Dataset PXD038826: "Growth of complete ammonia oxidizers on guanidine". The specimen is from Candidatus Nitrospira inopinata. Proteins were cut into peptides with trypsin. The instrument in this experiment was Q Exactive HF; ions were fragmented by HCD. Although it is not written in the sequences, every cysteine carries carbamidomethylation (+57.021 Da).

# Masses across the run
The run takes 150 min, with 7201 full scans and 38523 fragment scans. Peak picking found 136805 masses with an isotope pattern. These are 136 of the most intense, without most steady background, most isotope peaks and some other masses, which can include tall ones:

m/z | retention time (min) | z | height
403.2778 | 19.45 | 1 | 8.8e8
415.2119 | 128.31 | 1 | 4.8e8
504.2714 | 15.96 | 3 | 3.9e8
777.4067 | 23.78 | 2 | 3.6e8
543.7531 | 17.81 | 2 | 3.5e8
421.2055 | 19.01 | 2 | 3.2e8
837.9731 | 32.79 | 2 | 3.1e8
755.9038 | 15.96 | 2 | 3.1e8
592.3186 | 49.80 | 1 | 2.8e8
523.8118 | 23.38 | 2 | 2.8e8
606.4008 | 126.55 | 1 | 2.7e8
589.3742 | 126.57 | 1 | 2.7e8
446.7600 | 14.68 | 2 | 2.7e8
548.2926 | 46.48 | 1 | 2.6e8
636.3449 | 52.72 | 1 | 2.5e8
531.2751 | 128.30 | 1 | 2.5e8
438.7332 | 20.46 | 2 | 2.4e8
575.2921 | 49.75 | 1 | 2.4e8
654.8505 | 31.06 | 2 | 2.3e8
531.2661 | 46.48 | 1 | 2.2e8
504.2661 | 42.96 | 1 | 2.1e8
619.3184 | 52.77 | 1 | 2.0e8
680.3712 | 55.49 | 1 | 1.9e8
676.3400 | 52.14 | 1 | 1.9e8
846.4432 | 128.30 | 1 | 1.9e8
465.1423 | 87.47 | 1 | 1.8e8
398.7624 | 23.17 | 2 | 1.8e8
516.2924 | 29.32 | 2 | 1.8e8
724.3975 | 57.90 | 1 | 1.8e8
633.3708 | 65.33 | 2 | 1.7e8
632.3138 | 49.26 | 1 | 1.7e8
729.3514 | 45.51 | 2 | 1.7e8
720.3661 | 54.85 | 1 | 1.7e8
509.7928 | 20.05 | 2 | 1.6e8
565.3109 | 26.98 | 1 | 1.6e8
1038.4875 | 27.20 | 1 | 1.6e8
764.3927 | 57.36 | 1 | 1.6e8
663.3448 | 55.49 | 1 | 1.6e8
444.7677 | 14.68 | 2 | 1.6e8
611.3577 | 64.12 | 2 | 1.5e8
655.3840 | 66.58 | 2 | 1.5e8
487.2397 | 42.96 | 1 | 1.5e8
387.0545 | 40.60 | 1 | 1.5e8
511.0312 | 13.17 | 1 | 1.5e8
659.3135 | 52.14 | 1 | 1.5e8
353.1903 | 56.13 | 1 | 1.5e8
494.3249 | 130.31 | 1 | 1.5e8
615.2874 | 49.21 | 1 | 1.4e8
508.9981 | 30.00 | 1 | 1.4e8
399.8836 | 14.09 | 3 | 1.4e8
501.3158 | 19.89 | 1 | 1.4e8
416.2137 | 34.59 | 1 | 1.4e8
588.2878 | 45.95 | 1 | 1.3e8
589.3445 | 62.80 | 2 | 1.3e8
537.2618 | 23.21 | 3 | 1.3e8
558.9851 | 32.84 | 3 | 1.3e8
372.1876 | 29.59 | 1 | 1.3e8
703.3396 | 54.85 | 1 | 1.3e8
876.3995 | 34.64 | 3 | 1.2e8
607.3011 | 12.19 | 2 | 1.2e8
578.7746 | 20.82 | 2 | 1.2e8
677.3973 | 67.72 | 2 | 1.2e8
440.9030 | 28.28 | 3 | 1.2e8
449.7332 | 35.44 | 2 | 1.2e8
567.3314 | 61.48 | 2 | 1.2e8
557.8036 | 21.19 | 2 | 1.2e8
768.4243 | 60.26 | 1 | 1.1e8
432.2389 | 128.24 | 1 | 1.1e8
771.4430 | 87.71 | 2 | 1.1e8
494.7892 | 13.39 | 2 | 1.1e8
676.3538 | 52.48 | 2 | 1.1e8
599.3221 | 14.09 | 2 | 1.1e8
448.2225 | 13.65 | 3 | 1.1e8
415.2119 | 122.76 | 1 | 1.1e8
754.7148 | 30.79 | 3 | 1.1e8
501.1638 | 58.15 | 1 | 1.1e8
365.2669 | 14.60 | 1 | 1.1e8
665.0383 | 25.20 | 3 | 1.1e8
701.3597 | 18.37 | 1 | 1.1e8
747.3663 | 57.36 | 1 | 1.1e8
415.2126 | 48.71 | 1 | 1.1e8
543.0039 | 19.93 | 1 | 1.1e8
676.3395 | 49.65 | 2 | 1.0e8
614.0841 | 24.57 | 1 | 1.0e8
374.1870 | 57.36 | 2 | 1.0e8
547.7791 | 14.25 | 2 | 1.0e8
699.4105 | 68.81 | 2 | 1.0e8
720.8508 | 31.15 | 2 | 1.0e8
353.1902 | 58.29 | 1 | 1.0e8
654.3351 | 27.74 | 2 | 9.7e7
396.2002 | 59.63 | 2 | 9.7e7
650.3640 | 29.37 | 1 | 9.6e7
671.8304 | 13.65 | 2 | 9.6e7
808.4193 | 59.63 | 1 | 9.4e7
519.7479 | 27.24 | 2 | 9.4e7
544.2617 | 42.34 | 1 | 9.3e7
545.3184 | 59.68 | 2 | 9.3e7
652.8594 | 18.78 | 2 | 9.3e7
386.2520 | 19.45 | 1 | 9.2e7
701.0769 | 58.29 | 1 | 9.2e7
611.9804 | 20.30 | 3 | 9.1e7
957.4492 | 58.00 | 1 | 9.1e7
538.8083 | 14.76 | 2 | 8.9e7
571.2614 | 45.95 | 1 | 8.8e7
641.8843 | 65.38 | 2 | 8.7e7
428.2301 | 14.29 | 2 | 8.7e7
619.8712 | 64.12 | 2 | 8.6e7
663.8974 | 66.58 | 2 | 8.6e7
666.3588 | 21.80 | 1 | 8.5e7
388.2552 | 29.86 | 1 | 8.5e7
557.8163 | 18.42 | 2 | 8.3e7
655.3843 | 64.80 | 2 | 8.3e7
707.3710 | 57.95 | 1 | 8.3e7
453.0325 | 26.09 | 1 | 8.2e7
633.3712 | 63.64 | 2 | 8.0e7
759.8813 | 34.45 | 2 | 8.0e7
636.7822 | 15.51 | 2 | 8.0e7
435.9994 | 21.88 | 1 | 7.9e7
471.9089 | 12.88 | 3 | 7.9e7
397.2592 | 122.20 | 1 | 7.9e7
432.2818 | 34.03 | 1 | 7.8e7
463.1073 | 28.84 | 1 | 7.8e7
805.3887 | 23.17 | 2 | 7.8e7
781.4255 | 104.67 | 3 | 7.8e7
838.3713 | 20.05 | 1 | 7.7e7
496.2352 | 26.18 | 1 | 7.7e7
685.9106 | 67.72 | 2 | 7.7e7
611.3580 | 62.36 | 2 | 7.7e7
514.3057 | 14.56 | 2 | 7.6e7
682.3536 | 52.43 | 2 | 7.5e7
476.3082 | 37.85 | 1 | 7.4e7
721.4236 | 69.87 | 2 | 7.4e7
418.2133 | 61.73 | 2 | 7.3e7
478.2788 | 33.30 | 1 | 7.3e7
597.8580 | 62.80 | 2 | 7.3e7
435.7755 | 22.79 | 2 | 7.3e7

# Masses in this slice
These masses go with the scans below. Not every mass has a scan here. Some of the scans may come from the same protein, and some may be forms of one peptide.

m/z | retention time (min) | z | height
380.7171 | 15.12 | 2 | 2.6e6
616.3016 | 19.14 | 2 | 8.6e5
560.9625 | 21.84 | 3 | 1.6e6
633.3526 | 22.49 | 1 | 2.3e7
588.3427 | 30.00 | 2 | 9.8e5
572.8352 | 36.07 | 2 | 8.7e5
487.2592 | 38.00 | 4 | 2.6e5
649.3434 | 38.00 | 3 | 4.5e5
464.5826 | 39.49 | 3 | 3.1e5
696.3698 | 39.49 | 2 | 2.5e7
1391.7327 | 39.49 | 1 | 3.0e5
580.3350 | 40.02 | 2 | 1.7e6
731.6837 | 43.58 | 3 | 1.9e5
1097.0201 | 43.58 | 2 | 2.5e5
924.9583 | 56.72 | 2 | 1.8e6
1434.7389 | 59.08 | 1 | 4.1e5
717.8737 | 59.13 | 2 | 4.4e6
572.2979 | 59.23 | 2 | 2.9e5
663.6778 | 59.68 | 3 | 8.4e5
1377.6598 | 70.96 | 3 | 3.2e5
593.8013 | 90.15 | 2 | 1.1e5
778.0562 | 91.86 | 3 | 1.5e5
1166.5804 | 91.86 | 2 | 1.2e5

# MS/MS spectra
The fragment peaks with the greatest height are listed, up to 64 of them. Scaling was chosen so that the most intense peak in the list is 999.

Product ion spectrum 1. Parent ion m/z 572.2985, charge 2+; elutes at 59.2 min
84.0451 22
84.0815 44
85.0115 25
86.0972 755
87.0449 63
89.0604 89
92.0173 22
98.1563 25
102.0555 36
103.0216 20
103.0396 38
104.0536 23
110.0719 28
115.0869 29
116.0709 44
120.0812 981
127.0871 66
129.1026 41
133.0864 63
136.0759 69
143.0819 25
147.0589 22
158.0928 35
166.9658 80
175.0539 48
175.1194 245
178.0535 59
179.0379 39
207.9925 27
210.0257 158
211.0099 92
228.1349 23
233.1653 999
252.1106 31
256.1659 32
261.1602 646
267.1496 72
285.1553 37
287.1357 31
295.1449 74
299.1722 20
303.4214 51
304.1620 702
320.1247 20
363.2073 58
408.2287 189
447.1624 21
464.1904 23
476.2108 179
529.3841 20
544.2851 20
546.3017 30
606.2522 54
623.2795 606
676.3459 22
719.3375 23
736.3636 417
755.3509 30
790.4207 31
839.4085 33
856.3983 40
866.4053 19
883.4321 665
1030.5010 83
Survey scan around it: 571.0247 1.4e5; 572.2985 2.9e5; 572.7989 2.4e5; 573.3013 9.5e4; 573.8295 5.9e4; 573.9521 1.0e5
Assigned peaks:
175.1194  y1 +R
304.1620  y2 +E
476.2108  y4 +GD
623.2795  y5 +F
736.3636  y6 +L
883.4321  y7 +F
1030.5010  y8 +F
261.1602  b2 +LF
408.2287  b3 +F
158.0928  y1-NH3
287.1357  y2-NH3
606.2522  y5-NH3
719.3375  y6-NH3
866.4053  y7-NH3
233.1653  a2
267.1496  int FF-CO
295.1449  int FF
320.1247  int FGD
84.0451  immonium E-H2O
86.0972  immonium L/I
102.0555  immonium E
120.0812  immonium F
Peptide candidates:
- LFFLFGDER [0.99]
Protein: 6-phosphogluconolactonase (pgl, A0A0S4KRE6, Candidatus Nitrospira)

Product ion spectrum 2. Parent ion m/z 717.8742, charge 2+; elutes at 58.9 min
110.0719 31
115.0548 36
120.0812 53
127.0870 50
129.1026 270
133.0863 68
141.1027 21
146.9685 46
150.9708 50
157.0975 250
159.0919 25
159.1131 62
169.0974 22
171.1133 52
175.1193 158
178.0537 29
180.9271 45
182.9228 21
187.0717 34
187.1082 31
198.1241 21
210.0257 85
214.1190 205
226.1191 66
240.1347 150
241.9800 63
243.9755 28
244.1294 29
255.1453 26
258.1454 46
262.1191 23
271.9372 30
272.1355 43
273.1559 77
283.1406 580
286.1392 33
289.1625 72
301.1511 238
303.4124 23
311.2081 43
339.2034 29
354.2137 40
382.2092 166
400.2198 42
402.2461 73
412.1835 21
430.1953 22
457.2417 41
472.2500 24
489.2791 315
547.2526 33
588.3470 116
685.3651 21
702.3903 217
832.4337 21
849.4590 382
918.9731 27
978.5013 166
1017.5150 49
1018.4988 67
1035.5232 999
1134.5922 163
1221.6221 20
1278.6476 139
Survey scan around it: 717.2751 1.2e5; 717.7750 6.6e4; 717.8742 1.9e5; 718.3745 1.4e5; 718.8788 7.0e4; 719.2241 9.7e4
Assigned peaks:
175.1193  y1 +R
289.1625  y2 +N
402.2461  y3 +L
489.2791  y4 +S
588.3470  y5 +V
702.3903  y6 +N
849.4590  y7 +F
978.5013  y8 +E
1035.5232  y9 +G
1134.5922  y10 +V
1221.6221  y11 +S
1278.6476  y12 +G
157.0975  b1 +[+43.0058]-L
214.1190  b2 +G
301.1511  b3 +S
400.2198  b4 +V
457.2417  b5 +G
272.1355  y2-NH3
472.2500  y4-NH3
685.3651  y6-NH3
832.4337  y7-NH3
1017.5150  y9-H2O
1018.4988  y9-NH3
283.1406  b3-H2O
382.2092  b4-H2O
129.1026  a1
273.1559  a3
159.1131  int SV-CO
169.0974  int SV-H2O
187.0717  int GE
187.1082  int SV
226.1191  int GSV-H2O
244.1294  int GSV
262.1191  int FN
286.1392  int VGE
120.0812  immonium F
Peptide candidates:
- [+43.0058]-LGSVGEFNVSLNR [0.90]
Protein: Putative Variant PEP-CTERM exosortase signal (NITINOP_1869, A0A0S4KU42, Candidatus Nitrospira)

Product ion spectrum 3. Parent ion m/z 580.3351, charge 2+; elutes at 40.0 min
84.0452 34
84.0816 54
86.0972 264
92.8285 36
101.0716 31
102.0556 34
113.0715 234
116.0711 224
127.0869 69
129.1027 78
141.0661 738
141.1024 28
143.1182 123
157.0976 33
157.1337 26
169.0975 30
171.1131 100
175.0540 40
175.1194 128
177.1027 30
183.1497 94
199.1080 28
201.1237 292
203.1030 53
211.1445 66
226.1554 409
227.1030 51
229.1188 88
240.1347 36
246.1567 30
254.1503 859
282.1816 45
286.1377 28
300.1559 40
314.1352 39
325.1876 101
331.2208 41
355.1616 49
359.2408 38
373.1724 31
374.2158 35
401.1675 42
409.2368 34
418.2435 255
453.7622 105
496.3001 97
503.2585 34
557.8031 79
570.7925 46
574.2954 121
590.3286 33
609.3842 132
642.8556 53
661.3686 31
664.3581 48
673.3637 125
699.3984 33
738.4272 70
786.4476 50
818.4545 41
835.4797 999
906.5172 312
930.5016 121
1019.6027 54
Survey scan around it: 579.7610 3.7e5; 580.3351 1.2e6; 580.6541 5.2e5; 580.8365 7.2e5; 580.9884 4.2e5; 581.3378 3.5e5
Assigned peaks:
175.1194  y1 +R
246.1567  y2 +A
359.2408  y3 +L
496.3001  y4 +H
609.3842  y5 +I
738.4272  y6 +E
835.4797  y7 +P
418.2435  y7 2+
906.5172  y8 +A
453.7622  y8 2+
1019.6027  y9 +I
141.0661  b1 +[+43.0058]-P
254.1503  b2 +I
325.1876  b3 +A
818.4545  y7-NH3
409.2368  y7-H2O 2+
113.0715  a1
226.1554  a2
141.1024  int AP-CO
169.0975  int AP
199.1080  int PE-CO
227.1030  int PE
282.1816  int IAP
590.3286  int PEIHL
661.3686  int PEIHLA
84.0452  immonium E-H2O
86.0972  immonium L/I
102.0556  immonium E
Peptide candidates:
- [+43.0058]-PIAPEIHLAR [0.85]
Protein: 6-phosphogluconolactonase (pgl, A0A0S4KRE6, Candidatus Nitrospira)

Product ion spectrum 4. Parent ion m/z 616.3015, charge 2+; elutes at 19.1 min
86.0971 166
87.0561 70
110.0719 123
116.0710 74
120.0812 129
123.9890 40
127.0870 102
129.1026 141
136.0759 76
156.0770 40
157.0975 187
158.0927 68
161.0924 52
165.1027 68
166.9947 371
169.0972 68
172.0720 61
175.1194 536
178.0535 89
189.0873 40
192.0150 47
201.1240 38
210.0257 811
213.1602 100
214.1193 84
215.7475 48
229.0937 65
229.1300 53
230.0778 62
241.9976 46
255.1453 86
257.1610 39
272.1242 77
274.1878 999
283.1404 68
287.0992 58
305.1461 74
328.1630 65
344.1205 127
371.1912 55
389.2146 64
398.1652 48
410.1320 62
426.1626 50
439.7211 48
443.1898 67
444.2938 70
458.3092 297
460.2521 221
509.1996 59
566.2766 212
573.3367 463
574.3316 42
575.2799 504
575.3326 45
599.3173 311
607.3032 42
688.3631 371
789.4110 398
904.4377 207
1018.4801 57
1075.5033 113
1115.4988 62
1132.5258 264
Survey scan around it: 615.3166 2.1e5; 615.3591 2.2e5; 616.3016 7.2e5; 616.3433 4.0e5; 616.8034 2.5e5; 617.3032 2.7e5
Assigned peaks:
175.1194  y1 +R
274.1878  y2 +V
389.2146  y3 +D
460.2521  y4 +A
575.2799  y5 +D
688.3631  y6 +I
789.4110  y7 +T
904.4377  y8 +D
1018.4801  y9 +N
1075.5033  y10 +G
1132.5258  y11 +G
157.0975  b2 +VG
214.1193  b3 +G
328.1630  b4 +N
443.1898  b5 +D
158.0927  y1-NH3
257.1610  y2-NH3
1115.4988  y11-NH3
426.1626  b5-NH3
129.1026  a2
172.0720  int GN
229.0937  int GGN
230.0778  int ND
287.0992  int GND
344.1205  int GGND
86.0971  immonium L/I
87.0561  immonium N
Peptide candidates:
- VGGNDTIDADVR [0.99]
Protein: Acetoacetate metabolism regulatory protein AtoC (atoC, A0A0S4KYF2, Candidatus Nitrospira)

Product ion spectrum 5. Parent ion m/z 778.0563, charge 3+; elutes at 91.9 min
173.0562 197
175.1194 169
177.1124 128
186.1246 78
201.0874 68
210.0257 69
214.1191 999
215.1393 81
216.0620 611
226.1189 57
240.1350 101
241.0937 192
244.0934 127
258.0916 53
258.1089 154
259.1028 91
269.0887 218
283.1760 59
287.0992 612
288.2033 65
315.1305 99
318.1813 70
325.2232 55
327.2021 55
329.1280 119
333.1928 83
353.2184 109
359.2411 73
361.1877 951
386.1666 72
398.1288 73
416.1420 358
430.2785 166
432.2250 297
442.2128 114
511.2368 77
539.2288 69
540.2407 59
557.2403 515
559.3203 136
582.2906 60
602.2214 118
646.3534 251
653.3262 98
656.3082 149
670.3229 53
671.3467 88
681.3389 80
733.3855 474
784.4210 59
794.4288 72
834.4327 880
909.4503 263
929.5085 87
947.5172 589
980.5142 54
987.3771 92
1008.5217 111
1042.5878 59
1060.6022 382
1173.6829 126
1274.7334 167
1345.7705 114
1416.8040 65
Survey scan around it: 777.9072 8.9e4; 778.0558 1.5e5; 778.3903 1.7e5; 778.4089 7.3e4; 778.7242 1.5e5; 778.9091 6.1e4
Assigned peaks:
175.1194  y1 +R
288.2033  y2 +I
359.2411  y3 +A
430.2785  y4 +A
559.3203  y5 +E
646.3534  y6 +S
733.3855  y7 +S
834.4327  y8 +T
947.5172  y9 +L
1060.6022  y10 +L
1173.6829  y11 +L
1274.7334  y12 +T
1345.7705  y13 +A
1416.8040  y14 +A
216.0620  b2 +[+43.0058]-DG
287.0992  b3 +A
416.1420  b4 +E
602.2214  b5 +W
987.3771  b9
929.5085  y9-H2O
1042.5878  y10-H2O
269.0887  b3-H2O
398.1288  b4-H2O
259.1028  a3
201.0874  int AE
215.1393  int TL
244.0934  int DQ
258.1089  int GAE
315.1305  int ADQ
386.1666  int ADQA
Peptide candidates:
- [+43.0058]-DGAEWADQAATLLLTSSEAAIR [0.85]
Protein: 6-phosphogluconolactonase (pgl, A0A0S4KRE6, Candidatus Nitrospira)

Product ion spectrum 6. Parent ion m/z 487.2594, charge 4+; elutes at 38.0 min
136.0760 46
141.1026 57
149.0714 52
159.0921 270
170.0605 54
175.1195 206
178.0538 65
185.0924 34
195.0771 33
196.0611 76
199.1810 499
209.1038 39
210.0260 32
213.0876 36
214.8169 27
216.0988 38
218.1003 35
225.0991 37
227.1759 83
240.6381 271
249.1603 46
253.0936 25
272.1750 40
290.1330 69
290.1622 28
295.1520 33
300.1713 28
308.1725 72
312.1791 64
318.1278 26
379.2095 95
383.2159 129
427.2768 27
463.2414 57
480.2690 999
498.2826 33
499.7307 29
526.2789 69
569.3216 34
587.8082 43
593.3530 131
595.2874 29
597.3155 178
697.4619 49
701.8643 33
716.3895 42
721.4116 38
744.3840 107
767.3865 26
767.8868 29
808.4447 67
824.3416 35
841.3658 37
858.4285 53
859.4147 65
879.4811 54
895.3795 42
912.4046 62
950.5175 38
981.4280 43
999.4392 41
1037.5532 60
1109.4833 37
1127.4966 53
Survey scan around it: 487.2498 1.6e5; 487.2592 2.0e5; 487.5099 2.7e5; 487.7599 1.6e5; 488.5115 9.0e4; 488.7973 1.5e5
Assigned peaks:
175.1195  y1 +R
312.1791  y2 +H
383.2159  y3 +A
480.2690  y4 +P
240.6381  y4 2+
593.3530  y5 +L
721.4116  y6 +Q
808.4447  y7 +S
879.4811  y8 +A
950.5175  y9 +A
1037.5532  y10 +S
587.8082  y11 2+ +H
701.8643  y13 2+ +LD
767.3865  y14 2+ +M
227.1759  b2 +LI
295.1520  y2-NH3
463.2414  y4-NH3
199.1810  a2
209.1038  int AH
216.0988  int SQ
225.0991  int HS
253.0936  int DH
272.1750  int IW-CO
290.1330  int WM-CO
300.1713  int IW
318.1278  int WM
159.0921  immonium W
767.8868  y14 2+ 13C
Peptide candidates:
- LIWMLDHSAASQLPAHR [0.99]
Protein: 6-phosphogluconolactonase (pgl, A0A0S4KRE6, Candidatus Nitrospira)

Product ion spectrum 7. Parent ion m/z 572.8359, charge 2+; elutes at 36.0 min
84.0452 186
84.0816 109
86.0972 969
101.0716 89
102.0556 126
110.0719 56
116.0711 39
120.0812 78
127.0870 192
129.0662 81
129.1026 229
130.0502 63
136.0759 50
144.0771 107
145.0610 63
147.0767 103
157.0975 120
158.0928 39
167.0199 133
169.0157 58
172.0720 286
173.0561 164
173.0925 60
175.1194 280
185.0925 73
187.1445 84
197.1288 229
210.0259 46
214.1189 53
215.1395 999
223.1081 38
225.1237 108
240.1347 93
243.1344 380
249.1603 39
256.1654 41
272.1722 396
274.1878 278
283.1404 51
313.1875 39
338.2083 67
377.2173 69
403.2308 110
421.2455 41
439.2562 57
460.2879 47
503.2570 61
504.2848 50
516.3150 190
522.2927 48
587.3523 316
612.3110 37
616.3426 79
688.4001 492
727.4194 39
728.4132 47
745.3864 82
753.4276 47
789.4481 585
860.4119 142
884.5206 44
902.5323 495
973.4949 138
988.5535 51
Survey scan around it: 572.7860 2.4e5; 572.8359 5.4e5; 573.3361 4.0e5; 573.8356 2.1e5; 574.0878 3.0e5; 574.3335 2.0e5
Assigned peaks:
175.1194  y1 +R
274.1878  y2 +V
403.2308  y3 +E
516.3150  y4 +I
587.3523  y5 +A
688.4001  y6 +T
789.4481  y7 +T
902.5323  y8 +L
243.1344  b2 +EI
158.0928  y1-NH3
884.5206  y8-H2O
225.1237  b2-H2O
338.2083  b3-H2O
439.2562  b4-H2O
102.0556  a1
215.1395  a2
173.0925  int TA
84.0452  immonium E-H2O
86.0972  immonium L/I
Peptide candidates:
- EILTTAIEVR [0.99]
Protein: HicB-like antitoxin of toxin-antitoxin system domain-containing protein (NITINOP_1049, A0A0S4KS40, Candidatus Nitrospira)

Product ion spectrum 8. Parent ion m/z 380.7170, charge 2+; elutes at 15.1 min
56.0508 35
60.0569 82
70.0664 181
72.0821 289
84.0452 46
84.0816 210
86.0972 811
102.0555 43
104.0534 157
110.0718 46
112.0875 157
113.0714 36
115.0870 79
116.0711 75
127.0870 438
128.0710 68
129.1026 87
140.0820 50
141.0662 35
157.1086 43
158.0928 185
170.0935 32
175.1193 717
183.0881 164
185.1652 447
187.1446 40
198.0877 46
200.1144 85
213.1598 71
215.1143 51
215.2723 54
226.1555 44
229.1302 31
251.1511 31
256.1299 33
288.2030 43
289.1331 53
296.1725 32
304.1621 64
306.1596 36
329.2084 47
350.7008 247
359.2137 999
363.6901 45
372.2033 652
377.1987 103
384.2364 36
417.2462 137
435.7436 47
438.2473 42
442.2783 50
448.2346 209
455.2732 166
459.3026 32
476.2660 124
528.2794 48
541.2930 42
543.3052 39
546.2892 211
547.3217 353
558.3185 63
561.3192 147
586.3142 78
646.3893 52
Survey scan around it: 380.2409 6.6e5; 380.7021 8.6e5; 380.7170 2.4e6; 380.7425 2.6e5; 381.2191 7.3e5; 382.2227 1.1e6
Assigned peaks: -
Peptide candidates: unassigned

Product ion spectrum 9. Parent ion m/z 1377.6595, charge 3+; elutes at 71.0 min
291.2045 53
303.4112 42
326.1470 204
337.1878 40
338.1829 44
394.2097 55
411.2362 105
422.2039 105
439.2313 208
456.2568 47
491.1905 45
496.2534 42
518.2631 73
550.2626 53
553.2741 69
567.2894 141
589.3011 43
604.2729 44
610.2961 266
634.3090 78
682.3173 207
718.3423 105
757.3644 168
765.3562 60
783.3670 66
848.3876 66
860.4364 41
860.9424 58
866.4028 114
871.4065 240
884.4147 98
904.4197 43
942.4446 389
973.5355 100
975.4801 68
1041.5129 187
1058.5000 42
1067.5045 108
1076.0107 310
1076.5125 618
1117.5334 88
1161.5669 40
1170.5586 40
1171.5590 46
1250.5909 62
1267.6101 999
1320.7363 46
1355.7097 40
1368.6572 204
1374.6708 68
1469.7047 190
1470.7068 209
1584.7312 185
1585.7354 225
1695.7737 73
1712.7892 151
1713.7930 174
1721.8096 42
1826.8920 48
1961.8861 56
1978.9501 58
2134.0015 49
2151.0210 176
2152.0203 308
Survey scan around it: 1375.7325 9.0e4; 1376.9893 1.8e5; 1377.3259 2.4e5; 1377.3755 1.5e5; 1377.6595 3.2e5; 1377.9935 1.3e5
Assigned peaks:
338.1829  y2 +YR
439.2313  y3 +T
496.2534  y4 +G
553.2741  y5 +G
610.2961  y6 +G
757.3644  y7 +F
871.4065  y8 +N
942.4446  y9 +A
1041.5129  y10 +V
1170.5586  y11 +E
1267.6101  y12 +P
634.3090  y12 2+
1368.6572  y13 +T
1469.7047  y14 +T
1584.7312  y15 +D
1712.7892  y16 +Q
2151.0210  y21
1076.0107  y21 2+
975.4801  b10
1161.5669  b11 +W
1374.6708  b13 +NV
422.2039  y3-NH3
1250.5909  y12-NH3
1695.7737  y16-NH3
848.3876  y16-NH3 2+
2134.0015  y21-NH3
1067.5045  y21-NH3 2+
337.1878  b4-H2O
394.2097  b5-H2O
326.1470  int PGGN
491.1905  int FNDN
518.2631  int PGSLY
567.2894  int PGGNIQ
589.3011  int PGSLYA
1076.5125  y21 2+ 13C
1171.5590  y11 13C
1470.7068  y14 13C
1585.7354  y15 13C
1713.7930  y16 13C
2152.0203  y21 13C
Peptide candidates:
- GVTPGSLYAEWNVFNDNIPGGNIQDTTPEVANFGGGTYR at M+3 [0.95]
Protein: Putative Variant PEP-CTERM exosortase signal (NITINOP_1869, A0A0S4KU42, Candidatus Nitrospira)

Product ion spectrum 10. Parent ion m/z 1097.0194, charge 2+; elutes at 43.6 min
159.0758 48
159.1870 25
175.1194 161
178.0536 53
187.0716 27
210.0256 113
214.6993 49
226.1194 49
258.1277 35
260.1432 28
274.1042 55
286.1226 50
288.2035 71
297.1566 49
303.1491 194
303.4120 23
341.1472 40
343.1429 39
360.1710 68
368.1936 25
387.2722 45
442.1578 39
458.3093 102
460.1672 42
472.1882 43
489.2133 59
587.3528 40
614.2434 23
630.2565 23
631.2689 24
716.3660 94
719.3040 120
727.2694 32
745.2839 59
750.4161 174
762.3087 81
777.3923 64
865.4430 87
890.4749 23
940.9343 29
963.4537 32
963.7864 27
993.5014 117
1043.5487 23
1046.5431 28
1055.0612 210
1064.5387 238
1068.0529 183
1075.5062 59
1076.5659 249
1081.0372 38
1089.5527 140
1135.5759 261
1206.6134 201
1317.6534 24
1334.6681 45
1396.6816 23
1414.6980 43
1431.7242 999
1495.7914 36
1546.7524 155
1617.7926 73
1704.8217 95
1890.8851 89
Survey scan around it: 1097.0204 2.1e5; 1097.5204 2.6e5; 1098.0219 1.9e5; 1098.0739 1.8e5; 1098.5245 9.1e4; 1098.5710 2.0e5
Assigned peaks:
175.1194  y1 +R
288.2035  y2 +L
387.2722  y3 +V
458.3093  y4 +A
587.3528  y5 +E
750.4161  y6 +Y
865.4430  y7 +D
993.5014  y8 +Q
1064.5387  y9 +A
1135.5759  y10 +A
1206.6134  y11 +A
1334.6681  y12 +Q
1431.7242  y13 +P
716.3660  y13 2+
1546.7524  y14 +D
1617.7926  y15 +A
1704.8217  y16 +S
1890.8851  y18 +GE
303.1491  b2 +MK[+43.0058]
360.1710  b3 +G
489.2133  b4 +E
762.3087  b7 +SAD
1317.6534  y12-NH3
1414.6980  y13-NH3
286.1226  b2-NH3
343.1429  b3-NH3
472.1882  b4-NH3
630.2565  b6-NH3
745.2839  b7-NH3
159.0758  int SA
187.0716  int GE
226.1194  int PQ
274.1042  int GES
297.1566  int PQA
341.1472  int DPQ
368.1936  int PQAA
Peptide candidates:
- MK[+43.0058]GESADPQAAAQDYEAVLR [0.85]
Protein: 6-phosphogluconolactonase (pgl, A0A0S4KRE6, Candidatus Nitrospira)

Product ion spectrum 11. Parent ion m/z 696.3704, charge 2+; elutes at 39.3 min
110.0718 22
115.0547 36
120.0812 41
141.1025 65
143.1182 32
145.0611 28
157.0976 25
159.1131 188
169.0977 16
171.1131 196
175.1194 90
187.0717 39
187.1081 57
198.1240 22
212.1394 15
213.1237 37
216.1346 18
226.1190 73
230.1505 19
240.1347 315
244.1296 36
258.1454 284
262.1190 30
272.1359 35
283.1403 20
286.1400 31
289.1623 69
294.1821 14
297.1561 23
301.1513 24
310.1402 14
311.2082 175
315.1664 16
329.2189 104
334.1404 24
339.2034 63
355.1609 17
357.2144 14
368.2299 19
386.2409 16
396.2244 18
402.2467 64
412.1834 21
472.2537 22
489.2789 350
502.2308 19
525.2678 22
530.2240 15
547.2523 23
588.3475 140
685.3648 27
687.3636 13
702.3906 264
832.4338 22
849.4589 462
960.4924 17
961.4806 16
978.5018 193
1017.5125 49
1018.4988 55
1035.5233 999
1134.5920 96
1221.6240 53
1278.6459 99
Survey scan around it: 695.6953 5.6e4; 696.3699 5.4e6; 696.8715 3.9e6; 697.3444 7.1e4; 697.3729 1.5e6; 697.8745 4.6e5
Compared with scan 2, the neutral mass is about 43.01 Da lighter. The peaks in common include scan 2's y5, y6, y7, y8, y9, y10, y11 and y12. Shifted by that mass: scan 2's b2 to 171.1131, b3 to 258.1454, b4 to 357.2144.
Assigned peaks:
175.1194  y1 +R
289.1623  y2 +N
402.2467  y3 +L
489.2789  y4 +S
588.3475  y5 +V
702.3906  y6 +N
849.4589  y7 +F
978.5018  y8 +E
1035.5233  y9 +G
1134.5920  y10 +V
1221.6240  y11 +S
1278.6459  y12 +G
171.1131  b2 +LG
258.1454  b3 +S
357.2144  b4 +V
272.1359  y2-NH3
472.2537  y4-NH3
685.3648  y6-NH3
832.4338  y7-NH3
960.4924  y8-H2O
961.4806  y8-NH3
1017.5125  y9-H2O
1018.4988  y9-NH3
240.1347  b3-H2O
339.2034  b4-H2O
396.2244  b5-H2O
525.2678  b6-H2O
143.1182  a2
230.1505  a3
329.2189  a4
687.3636  prec-H2O 2+
145.0611  int GS
157.0976  int VG
159.1131  int SV-CO
169.0977  int SV-H2O
187.0717  int GE
187.1081  int SV
226.1190  int GSV-H2O
244.1296  int GSV
262.1190  int FN
283.1403  int NVS-H2O
286.1400  int VGE
297.1561  int SLN-H2O
301.1513  int NVS
315.1664  int SLN
334.1404  int GEF
120.0812  immonium F
Peptide candidates:
- LGSVGEFNVSLNR [0.99]
Protein: Putative Variant PEP-CTERM exosortase signal (NITINOP_1869, A0A0S4KU42, Candidatus Nitrospira)

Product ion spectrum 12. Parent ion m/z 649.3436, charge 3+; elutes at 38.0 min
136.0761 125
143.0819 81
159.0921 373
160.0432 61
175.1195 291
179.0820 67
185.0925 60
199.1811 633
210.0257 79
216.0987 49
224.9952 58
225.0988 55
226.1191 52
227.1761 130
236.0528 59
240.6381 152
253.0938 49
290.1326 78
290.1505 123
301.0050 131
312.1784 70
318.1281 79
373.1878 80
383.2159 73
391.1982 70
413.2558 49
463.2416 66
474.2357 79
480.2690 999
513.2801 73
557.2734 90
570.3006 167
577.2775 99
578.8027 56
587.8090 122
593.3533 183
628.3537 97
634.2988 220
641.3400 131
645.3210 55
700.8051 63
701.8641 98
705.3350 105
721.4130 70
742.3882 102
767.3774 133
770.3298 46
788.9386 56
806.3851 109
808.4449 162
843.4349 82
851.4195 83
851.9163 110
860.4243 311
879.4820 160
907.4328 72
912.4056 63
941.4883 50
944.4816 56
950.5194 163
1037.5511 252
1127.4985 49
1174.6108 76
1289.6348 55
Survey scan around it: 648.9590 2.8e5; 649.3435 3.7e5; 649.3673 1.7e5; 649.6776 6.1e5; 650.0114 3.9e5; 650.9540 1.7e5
The same neutral mass as scan 6, at another charge and at about the same time. The peaks in common include that scan's y5, y6, y7, y8, y9, y10, y11 2+ and y13 2+.
Assigned peaks:
175.1195  y1 +R
312.1784  y2 +H
383.2159  y3 +A
480.2690  y4 +P
240.6381  y4 2+
593.3533  y5 +L
721.4130  y6 +Q
808.4449  y7 +S
879.4820  y8 +A
950.5194  y9 +A
1037.5511  y10 +S
1174.6108  y11 +H
587.8090  y11 2+
1289.6348  y12 +D
645.3210  y12 2+
701.8641  y13 2+ +L
860.4243  y15 2+ +WM
227.1761  b2 +LI
413.2558  b3 +W
463.2416  y4-NH3
578.8027  y11-H2O 2+
851.4195  y15-H2O 2+
851.9163  y15-NH3 2+
199.1811  a2
143.0819  int AA
216.0987  int SQ
225.0988  int HS
253.0938  int DH
290.1326  int WM-CO
318.1281  int WM
159.0921  immonium W
Peptide candidates:
- LIWMLDHSAASQLPAHR [0.99]
Protein: 6-phosphogluconolactonase (pgl, A0A0S4KRE6, Candidatus Nitrospira)

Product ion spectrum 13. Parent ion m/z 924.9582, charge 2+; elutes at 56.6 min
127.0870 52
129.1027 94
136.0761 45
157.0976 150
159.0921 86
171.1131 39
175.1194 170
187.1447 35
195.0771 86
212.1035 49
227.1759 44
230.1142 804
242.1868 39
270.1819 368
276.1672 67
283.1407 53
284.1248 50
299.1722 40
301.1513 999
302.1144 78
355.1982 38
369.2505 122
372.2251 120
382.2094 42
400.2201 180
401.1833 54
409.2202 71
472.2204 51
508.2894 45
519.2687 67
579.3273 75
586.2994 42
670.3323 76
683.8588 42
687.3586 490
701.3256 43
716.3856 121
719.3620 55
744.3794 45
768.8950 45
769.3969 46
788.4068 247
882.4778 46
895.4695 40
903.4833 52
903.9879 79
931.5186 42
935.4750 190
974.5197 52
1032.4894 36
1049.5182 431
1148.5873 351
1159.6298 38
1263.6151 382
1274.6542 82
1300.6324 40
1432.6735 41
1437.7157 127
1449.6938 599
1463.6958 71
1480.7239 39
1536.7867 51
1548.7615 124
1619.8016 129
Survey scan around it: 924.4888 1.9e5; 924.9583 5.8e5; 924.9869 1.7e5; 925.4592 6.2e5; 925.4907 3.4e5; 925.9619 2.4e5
Assigned peaks:
175.1194  y1 +R
276.1672  y2 +T
519.2687  y4 +GW
687.3586  y6 +PA
788.4068  y7 +T
935.4750  y8 +F
1049.5182  y9 +N
1148.5873  y10 +V
1263.6151  y11 +D
1449.6938  y12 +W
1548.7615  y13 +V
1619.8016  y14 +A
230.1142  b2 +TQ
301.1513  b3 +A
400.2201  b4 +V
586.2994  b5 +W
701.3256  b6 +D
670.3323  y6-NH3
1032.4894  y9-NH3
1432.6735  y12-NH3
212.1035  b2-H2O
283.1407  b3-H2O
284.1248  b3-NH3
382.2094  b4-H2O
372.2251  a4
171.1131  int AV
299.1722  int QAV
302.1144  int WD
401.1833  int VWD
472.2204  int AVWD
159.0921  immonium W
Peptide candidates:
- TQAVWDVNFTPAGWTR [0.99]
Protein: Putative Variant PEP-CTERM exosortase signal (NITINOP_1869, A0A0S4KU42, Candidatus Nitrospira)

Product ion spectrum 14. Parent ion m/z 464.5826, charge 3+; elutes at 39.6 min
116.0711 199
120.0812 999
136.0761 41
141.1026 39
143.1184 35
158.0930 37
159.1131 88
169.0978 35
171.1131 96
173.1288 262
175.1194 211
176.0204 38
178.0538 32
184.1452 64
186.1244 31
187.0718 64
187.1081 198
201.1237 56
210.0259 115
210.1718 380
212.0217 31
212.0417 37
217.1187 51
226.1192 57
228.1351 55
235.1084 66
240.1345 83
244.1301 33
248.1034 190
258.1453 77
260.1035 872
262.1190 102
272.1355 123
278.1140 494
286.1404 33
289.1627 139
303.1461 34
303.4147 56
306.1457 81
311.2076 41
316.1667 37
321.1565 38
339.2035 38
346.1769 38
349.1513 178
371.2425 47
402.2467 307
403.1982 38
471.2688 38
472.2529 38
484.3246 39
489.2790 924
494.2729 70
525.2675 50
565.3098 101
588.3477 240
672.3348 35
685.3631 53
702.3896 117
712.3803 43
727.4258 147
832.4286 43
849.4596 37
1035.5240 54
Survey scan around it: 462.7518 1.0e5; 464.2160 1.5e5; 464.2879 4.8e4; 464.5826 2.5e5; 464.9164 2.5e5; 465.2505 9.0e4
The same neutral mass as scan 11, in a different charge state and at about the same time. Recurring here: that scan's y1, y2, y3, y4, y5, y6, y7 and y9.
Assigned peaks:
175.1194  y1 +R
289.1627  y2 +N
402.2467  y3 +L
489.2790  y4 +S
588.3477  y5 +V
702.3896  y6 +N
849.4596  y7 +F
1035.5240  y9 +GE
171.1131  b2 +LG
258.1453  b3 +S
158.0930  y1-NH3
272.1355  y2-NH3
471.2688  y4-H2O
472.2529  y4-NH3
685.3631  y6-NH3
832.4286  y7-NH3
240.1345  b3-H2O
339.2035  b4-H2O
525.2675  b6-H2O
672.3348  b7-H2O
143.1184  a2
159.1131  int SV-CO
169.0978  int SV-H2O
173.1288  int SL-CO
187.0718  int GE
187.1081  int SV
201.1237  int SL
226.1192  int GSV-H2O
228.1351  int LN
244.1301  int GSV
262.1190  int FN
286.1404  int VGE
120.0812  immonium F
Peptide candidates:
- LGSVGEFNVSLNR [0.99]
Protein: Putative Variant PEP-CTERM exosortase signal (NITINOP_1869, A0A0S4KU42, Candidatus Nitrospira)

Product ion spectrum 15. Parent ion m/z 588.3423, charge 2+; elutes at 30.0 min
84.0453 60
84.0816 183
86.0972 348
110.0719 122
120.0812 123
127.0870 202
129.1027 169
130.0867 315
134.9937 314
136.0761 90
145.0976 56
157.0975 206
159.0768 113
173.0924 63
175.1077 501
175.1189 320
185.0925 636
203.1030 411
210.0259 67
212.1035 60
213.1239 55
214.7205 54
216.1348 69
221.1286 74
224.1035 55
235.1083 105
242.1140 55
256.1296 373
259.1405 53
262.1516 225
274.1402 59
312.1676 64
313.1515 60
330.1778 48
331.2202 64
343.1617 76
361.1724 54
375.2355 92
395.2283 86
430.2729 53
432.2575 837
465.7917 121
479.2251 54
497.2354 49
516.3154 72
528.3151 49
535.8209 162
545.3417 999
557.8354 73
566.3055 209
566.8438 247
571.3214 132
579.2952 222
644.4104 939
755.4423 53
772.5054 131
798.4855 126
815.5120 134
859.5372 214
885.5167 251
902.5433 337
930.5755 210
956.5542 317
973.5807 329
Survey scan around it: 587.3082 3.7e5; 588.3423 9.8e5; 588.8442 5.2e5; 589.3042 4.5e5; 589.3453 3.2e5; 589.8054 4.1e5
Assigned peaks:
175.1189  y1 +R
262.1516  y2 +S
375.2355  y3 +L
432.2575  y4 +G
545.3417  y5 +L
644.4104  y6 +V
815.5120  y7 +K[+43.0058]
902.5433  y8 +S
973.5807  y9 +A
203.1030  b2 +TT
274.1402  b3 +A
361.1724  b4 +S
528.3151  y5-NH3
798.4855  y7-NH3
885.5167  y8-NH3
956.5542  y9-NH3
185.0925  b2-H2O
256.1296  b3-H2O
343.1617  b4-H2O
175.1077  a2
145.0976  int TA-CO
159.0768  int AS
173.0924  int TA
259.1405  int SK[+43.0058]
312.1676  int ASK[+43.0058]-H2O
330.1778  int ASK[+43.0058]
86.0972  immonium L/I
Peptide candidates:
- TTASK[+43.0058]VLGLSR [0.90]
Protein: Acetoacetate metabolism regulatory protein AtoC (atoC, A0A0S4KYF2, Candidatus Nitrospira)

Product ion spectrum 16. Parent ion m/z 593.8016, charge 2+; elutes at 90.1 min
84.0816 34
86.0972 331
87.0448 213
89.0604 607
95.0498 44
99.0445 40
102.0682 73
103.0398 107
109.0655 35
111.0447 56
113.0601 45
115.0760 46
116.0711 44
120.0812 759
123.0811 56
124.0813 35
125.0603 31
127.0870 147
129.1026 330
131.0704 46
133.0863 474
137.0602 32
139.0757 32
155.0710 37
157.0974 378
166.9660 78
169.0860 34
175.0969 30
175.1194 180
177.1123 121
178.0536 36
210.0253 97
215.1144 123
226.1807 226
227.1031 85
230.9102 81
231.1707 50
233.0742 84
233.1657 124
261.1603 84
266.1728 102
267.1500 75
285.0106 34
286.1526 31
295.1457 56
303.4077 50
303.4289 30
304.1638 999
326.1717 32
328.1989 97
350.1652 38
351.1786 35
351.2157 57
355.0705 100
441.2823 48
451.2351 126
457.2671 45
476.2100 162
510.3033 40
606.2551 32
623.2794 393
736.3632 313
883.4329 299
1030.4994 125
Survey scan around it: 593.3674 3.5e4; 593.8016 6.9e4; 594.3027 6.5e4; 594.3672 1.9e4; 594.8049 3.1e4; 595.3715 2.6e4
Compared with scan 1, this peptide measures about 43.01 Da heavier. Recurring here: scan 1's y1, y4, y5, y6 and y8. Moved by the same mass: that scan's b2 to 304.1638, b3 to 451.2351.
Assigned peaks:
175.1194  y1 +R
476.2100  y4 +GDE
623.2794  y5 +F
736.3632  y6 +L
1030.4994  y8 +FF
157.0974  b1 +[+43.0058]-L
304.1638  b2 +F
451.2351  b3 +F
883.4329  b7
606.2551  y5-NH3
286.1526  b2-H2O
129.1026  a1
233.1657  int FL-CO
261.1603  int FL
267.1500  int FF-CO
295.1457  int FF
86.0972  immonium L/I
120.0812  immonium F
Peptide candidates:
- [+43.0058]-LFFLFGDER [0.90]
Protein: 6-phosphogluconolactonase (pgl, A0A0S4KRE6, Candidatus Nitrospira)

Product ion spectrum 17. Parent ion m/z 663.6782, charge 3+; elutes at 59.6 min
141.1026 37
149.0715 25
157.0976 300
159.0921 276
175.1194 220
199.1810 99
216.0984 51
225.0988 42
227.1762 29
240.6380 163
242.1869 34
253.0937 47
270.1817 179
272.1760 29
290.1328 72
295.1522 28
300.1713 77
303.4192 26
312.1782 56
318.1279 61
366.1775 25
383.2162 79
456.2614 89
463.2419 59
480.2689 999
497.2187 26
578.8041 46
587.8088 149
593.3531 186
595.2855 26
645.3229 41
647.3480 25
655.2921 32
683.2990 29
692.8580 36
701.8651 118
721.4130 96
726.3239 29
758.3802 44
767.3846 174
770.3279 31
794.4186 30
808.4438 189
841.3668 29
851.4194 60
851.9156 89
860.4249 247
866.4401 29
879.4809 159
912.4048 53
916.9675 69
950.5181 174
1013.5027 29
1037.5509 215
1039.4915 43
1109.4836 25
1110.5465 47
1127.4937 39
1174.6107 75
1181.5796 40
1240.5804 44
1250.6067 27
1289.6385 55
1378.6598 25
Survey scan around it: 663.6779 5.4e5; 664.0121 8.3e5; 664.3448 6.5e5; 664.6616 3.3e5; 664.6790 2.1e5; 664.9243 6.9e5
Relative to scan 12, this peptide measures about 43.00 Da heavier. Recurring here: scan 12's y9, y10, y11, y11 2+, y12, y12 2+, y13 2+ and y15 2+. Moved by the same mass: scan 12's b2 to 270.1817, b3 to 456.2614.
Assigned peaks:
175.1194  y1 +R
312.1782  y2 +H
383.2162  y3 +A
480.2689  y4 +P
240.6380  y4 2+
593.3531  y5 +L
721.4130  y6 +Q
808.4438  y7 +S
879.4809  y8 +A
950.5181  y9 +A
1037.5509  y10 +S
1174.6107  y11 +H
587.8088  y11 2+
1289.6385  y12 +D
645.3229  y12 2+
701.8651  y13 2+ +L
767.3846  y14 2+ +M
860.4249  y15 2+ +W
916.9675  y16 2+ +I
157.0976  b1 +[+43.0058]-L
270.1817  b2 +I
456.2614  b3 +W
1110.5465  b9
1181.5796  b10 +A
295.1522  y2-NH3
463.2419  y4-NH3
578.8041  y11-H2O 2+
692.8580  y13-H2O 2+
758.3802  y14-H2O 2+
851.4194  y15-H2O 2+
851.9156  y15-NH3 2+
1250.6067  b11-H2O
1378.6598  b12-H2O
242.1869  a2
216.0984  int SQ
225.0988  int HS
253.0937  int DH
272.1760  int IW-CO
290.1328  int WM-CO
300.1713  int IW
318.1279  int WM
366.1775  int LDH
497.2187  int MLDH
159.0921  immonium W
Peptide candidates:
- [+43.0058]-LIWMLDHSAASQLPAHR [0.90]
Protein: 6-phosphogluconolactonase (pgl, A0A0S4KRE6, Candidatus Nitrospira)

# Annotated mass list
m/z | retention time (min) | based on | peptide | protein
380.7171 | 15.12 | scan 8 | no label | -
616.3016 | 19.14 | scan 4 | VGGNDTIDADVR | atoC
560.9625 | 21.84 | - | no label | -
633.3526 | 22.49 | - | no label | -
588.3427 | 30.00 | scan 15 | TTASK[+43.0058]VLGLSR | atoC
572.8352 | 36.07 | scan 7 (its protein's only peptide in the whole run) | EILTTAIEVR | HicB-like antitoxin of toxin-antitoxin system domain-containing protein (A0A0S4KS40) (rests on one peptide)
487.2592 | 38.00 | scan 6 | LIWMLDHSAASQLPAHR | pgl
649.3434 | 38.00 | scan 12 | LIWMLDHSAASQLPAHR | pgl
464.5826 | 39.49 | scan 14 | LGSVGEFNVSLNR | Putative Variant PEP-CTERM exosortase signal (A0A0S4KU42)
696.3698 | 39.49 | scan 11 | LGSVGEFNVSLNR | Putative Variant PEP-CTERM exosortase signal (A0A0S4KU42)
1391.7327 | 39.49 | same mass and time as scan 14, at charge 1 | LGSVGEFNVSLNR | Putative Variant PEP-CTERM exosortase signal (A0A0S4KU42)
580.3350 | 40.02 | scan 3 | [+43.0058]-PIAPEIHLAR | pgl
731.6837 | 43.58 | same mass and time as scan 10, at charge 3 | MK[+43.0058]GESADPQAAAQDYEAVLR | pgl
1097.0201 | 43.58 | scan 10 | MK[+43.0058]GESADPQAAAQDYEAVLR | pgl
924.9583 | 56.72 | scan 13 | TQAVWDVNFTPAGWTR | Putative Variant PEP-CTERM exosortase signal (A0A0S4KU42)
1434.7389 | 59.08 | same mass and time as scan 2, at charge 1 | [+43.0058]-LGSVGEFNVSLNR | Putative Variant PEP-CTERM exosortase signal (A0A0S4KU42)
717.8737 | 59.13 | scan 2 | [+43.0058]-LGSVGEFNVSLNR | Putative Variant PEP-CTERM exosortase signal (A0A0S4KU42)
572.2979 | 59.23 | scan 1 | LFFLFGDER | pgl
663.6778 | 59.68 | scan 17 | [+43.0058]-LIWMLDHSAASQLPAHR | pgl
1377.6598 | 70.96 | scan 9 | GVTPGSLYAEWNVFNDNIPGGNIQDTTPEVANFGGGTYR at M+3 | Putative Variant PEP-CTERM exosortase signal (A0A0S4KU42)
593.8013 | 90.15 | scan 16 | [+43.0058]-LFFLFGDER | pgl
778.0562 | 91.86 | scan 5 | [+43.0058]-DGAEWADQAATLLLTSSEAAIR | pgl
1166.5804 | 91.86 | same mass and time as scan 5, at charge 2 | [+43.0058]-DGAEWADQAATLLLTSSEAAIR | pgl

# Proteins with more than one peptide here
- Scans 1, 3, 5, 6, 10, 12, 16 and 17: 5 peptides of 6-phosphogluconolactonase (pgl, A0A0S4KRE6, Candidatus Nitrospira). These scans cover residues 2-33, 69-77, 109-128 and 236-252 of its 260 residues.
- Scans 2, 9, 11, 13 and 14: 3 peptides of Putative Variant PEP-CTERM exosortase signal (NITINOP_1869, A0A0S4KU42, Candidatus Nitrospira). These scans cover residues 41-95 and 141-153 of its 255 residues.
- Scans 4 and 15: 2 peptides of Acetoacetate metabolism regulatory protein AtoC (atoC, A0A0S4KYF2, Candidatus Nitrospira). These scans cover residues 268-279 and 448-458 of its 485 residues.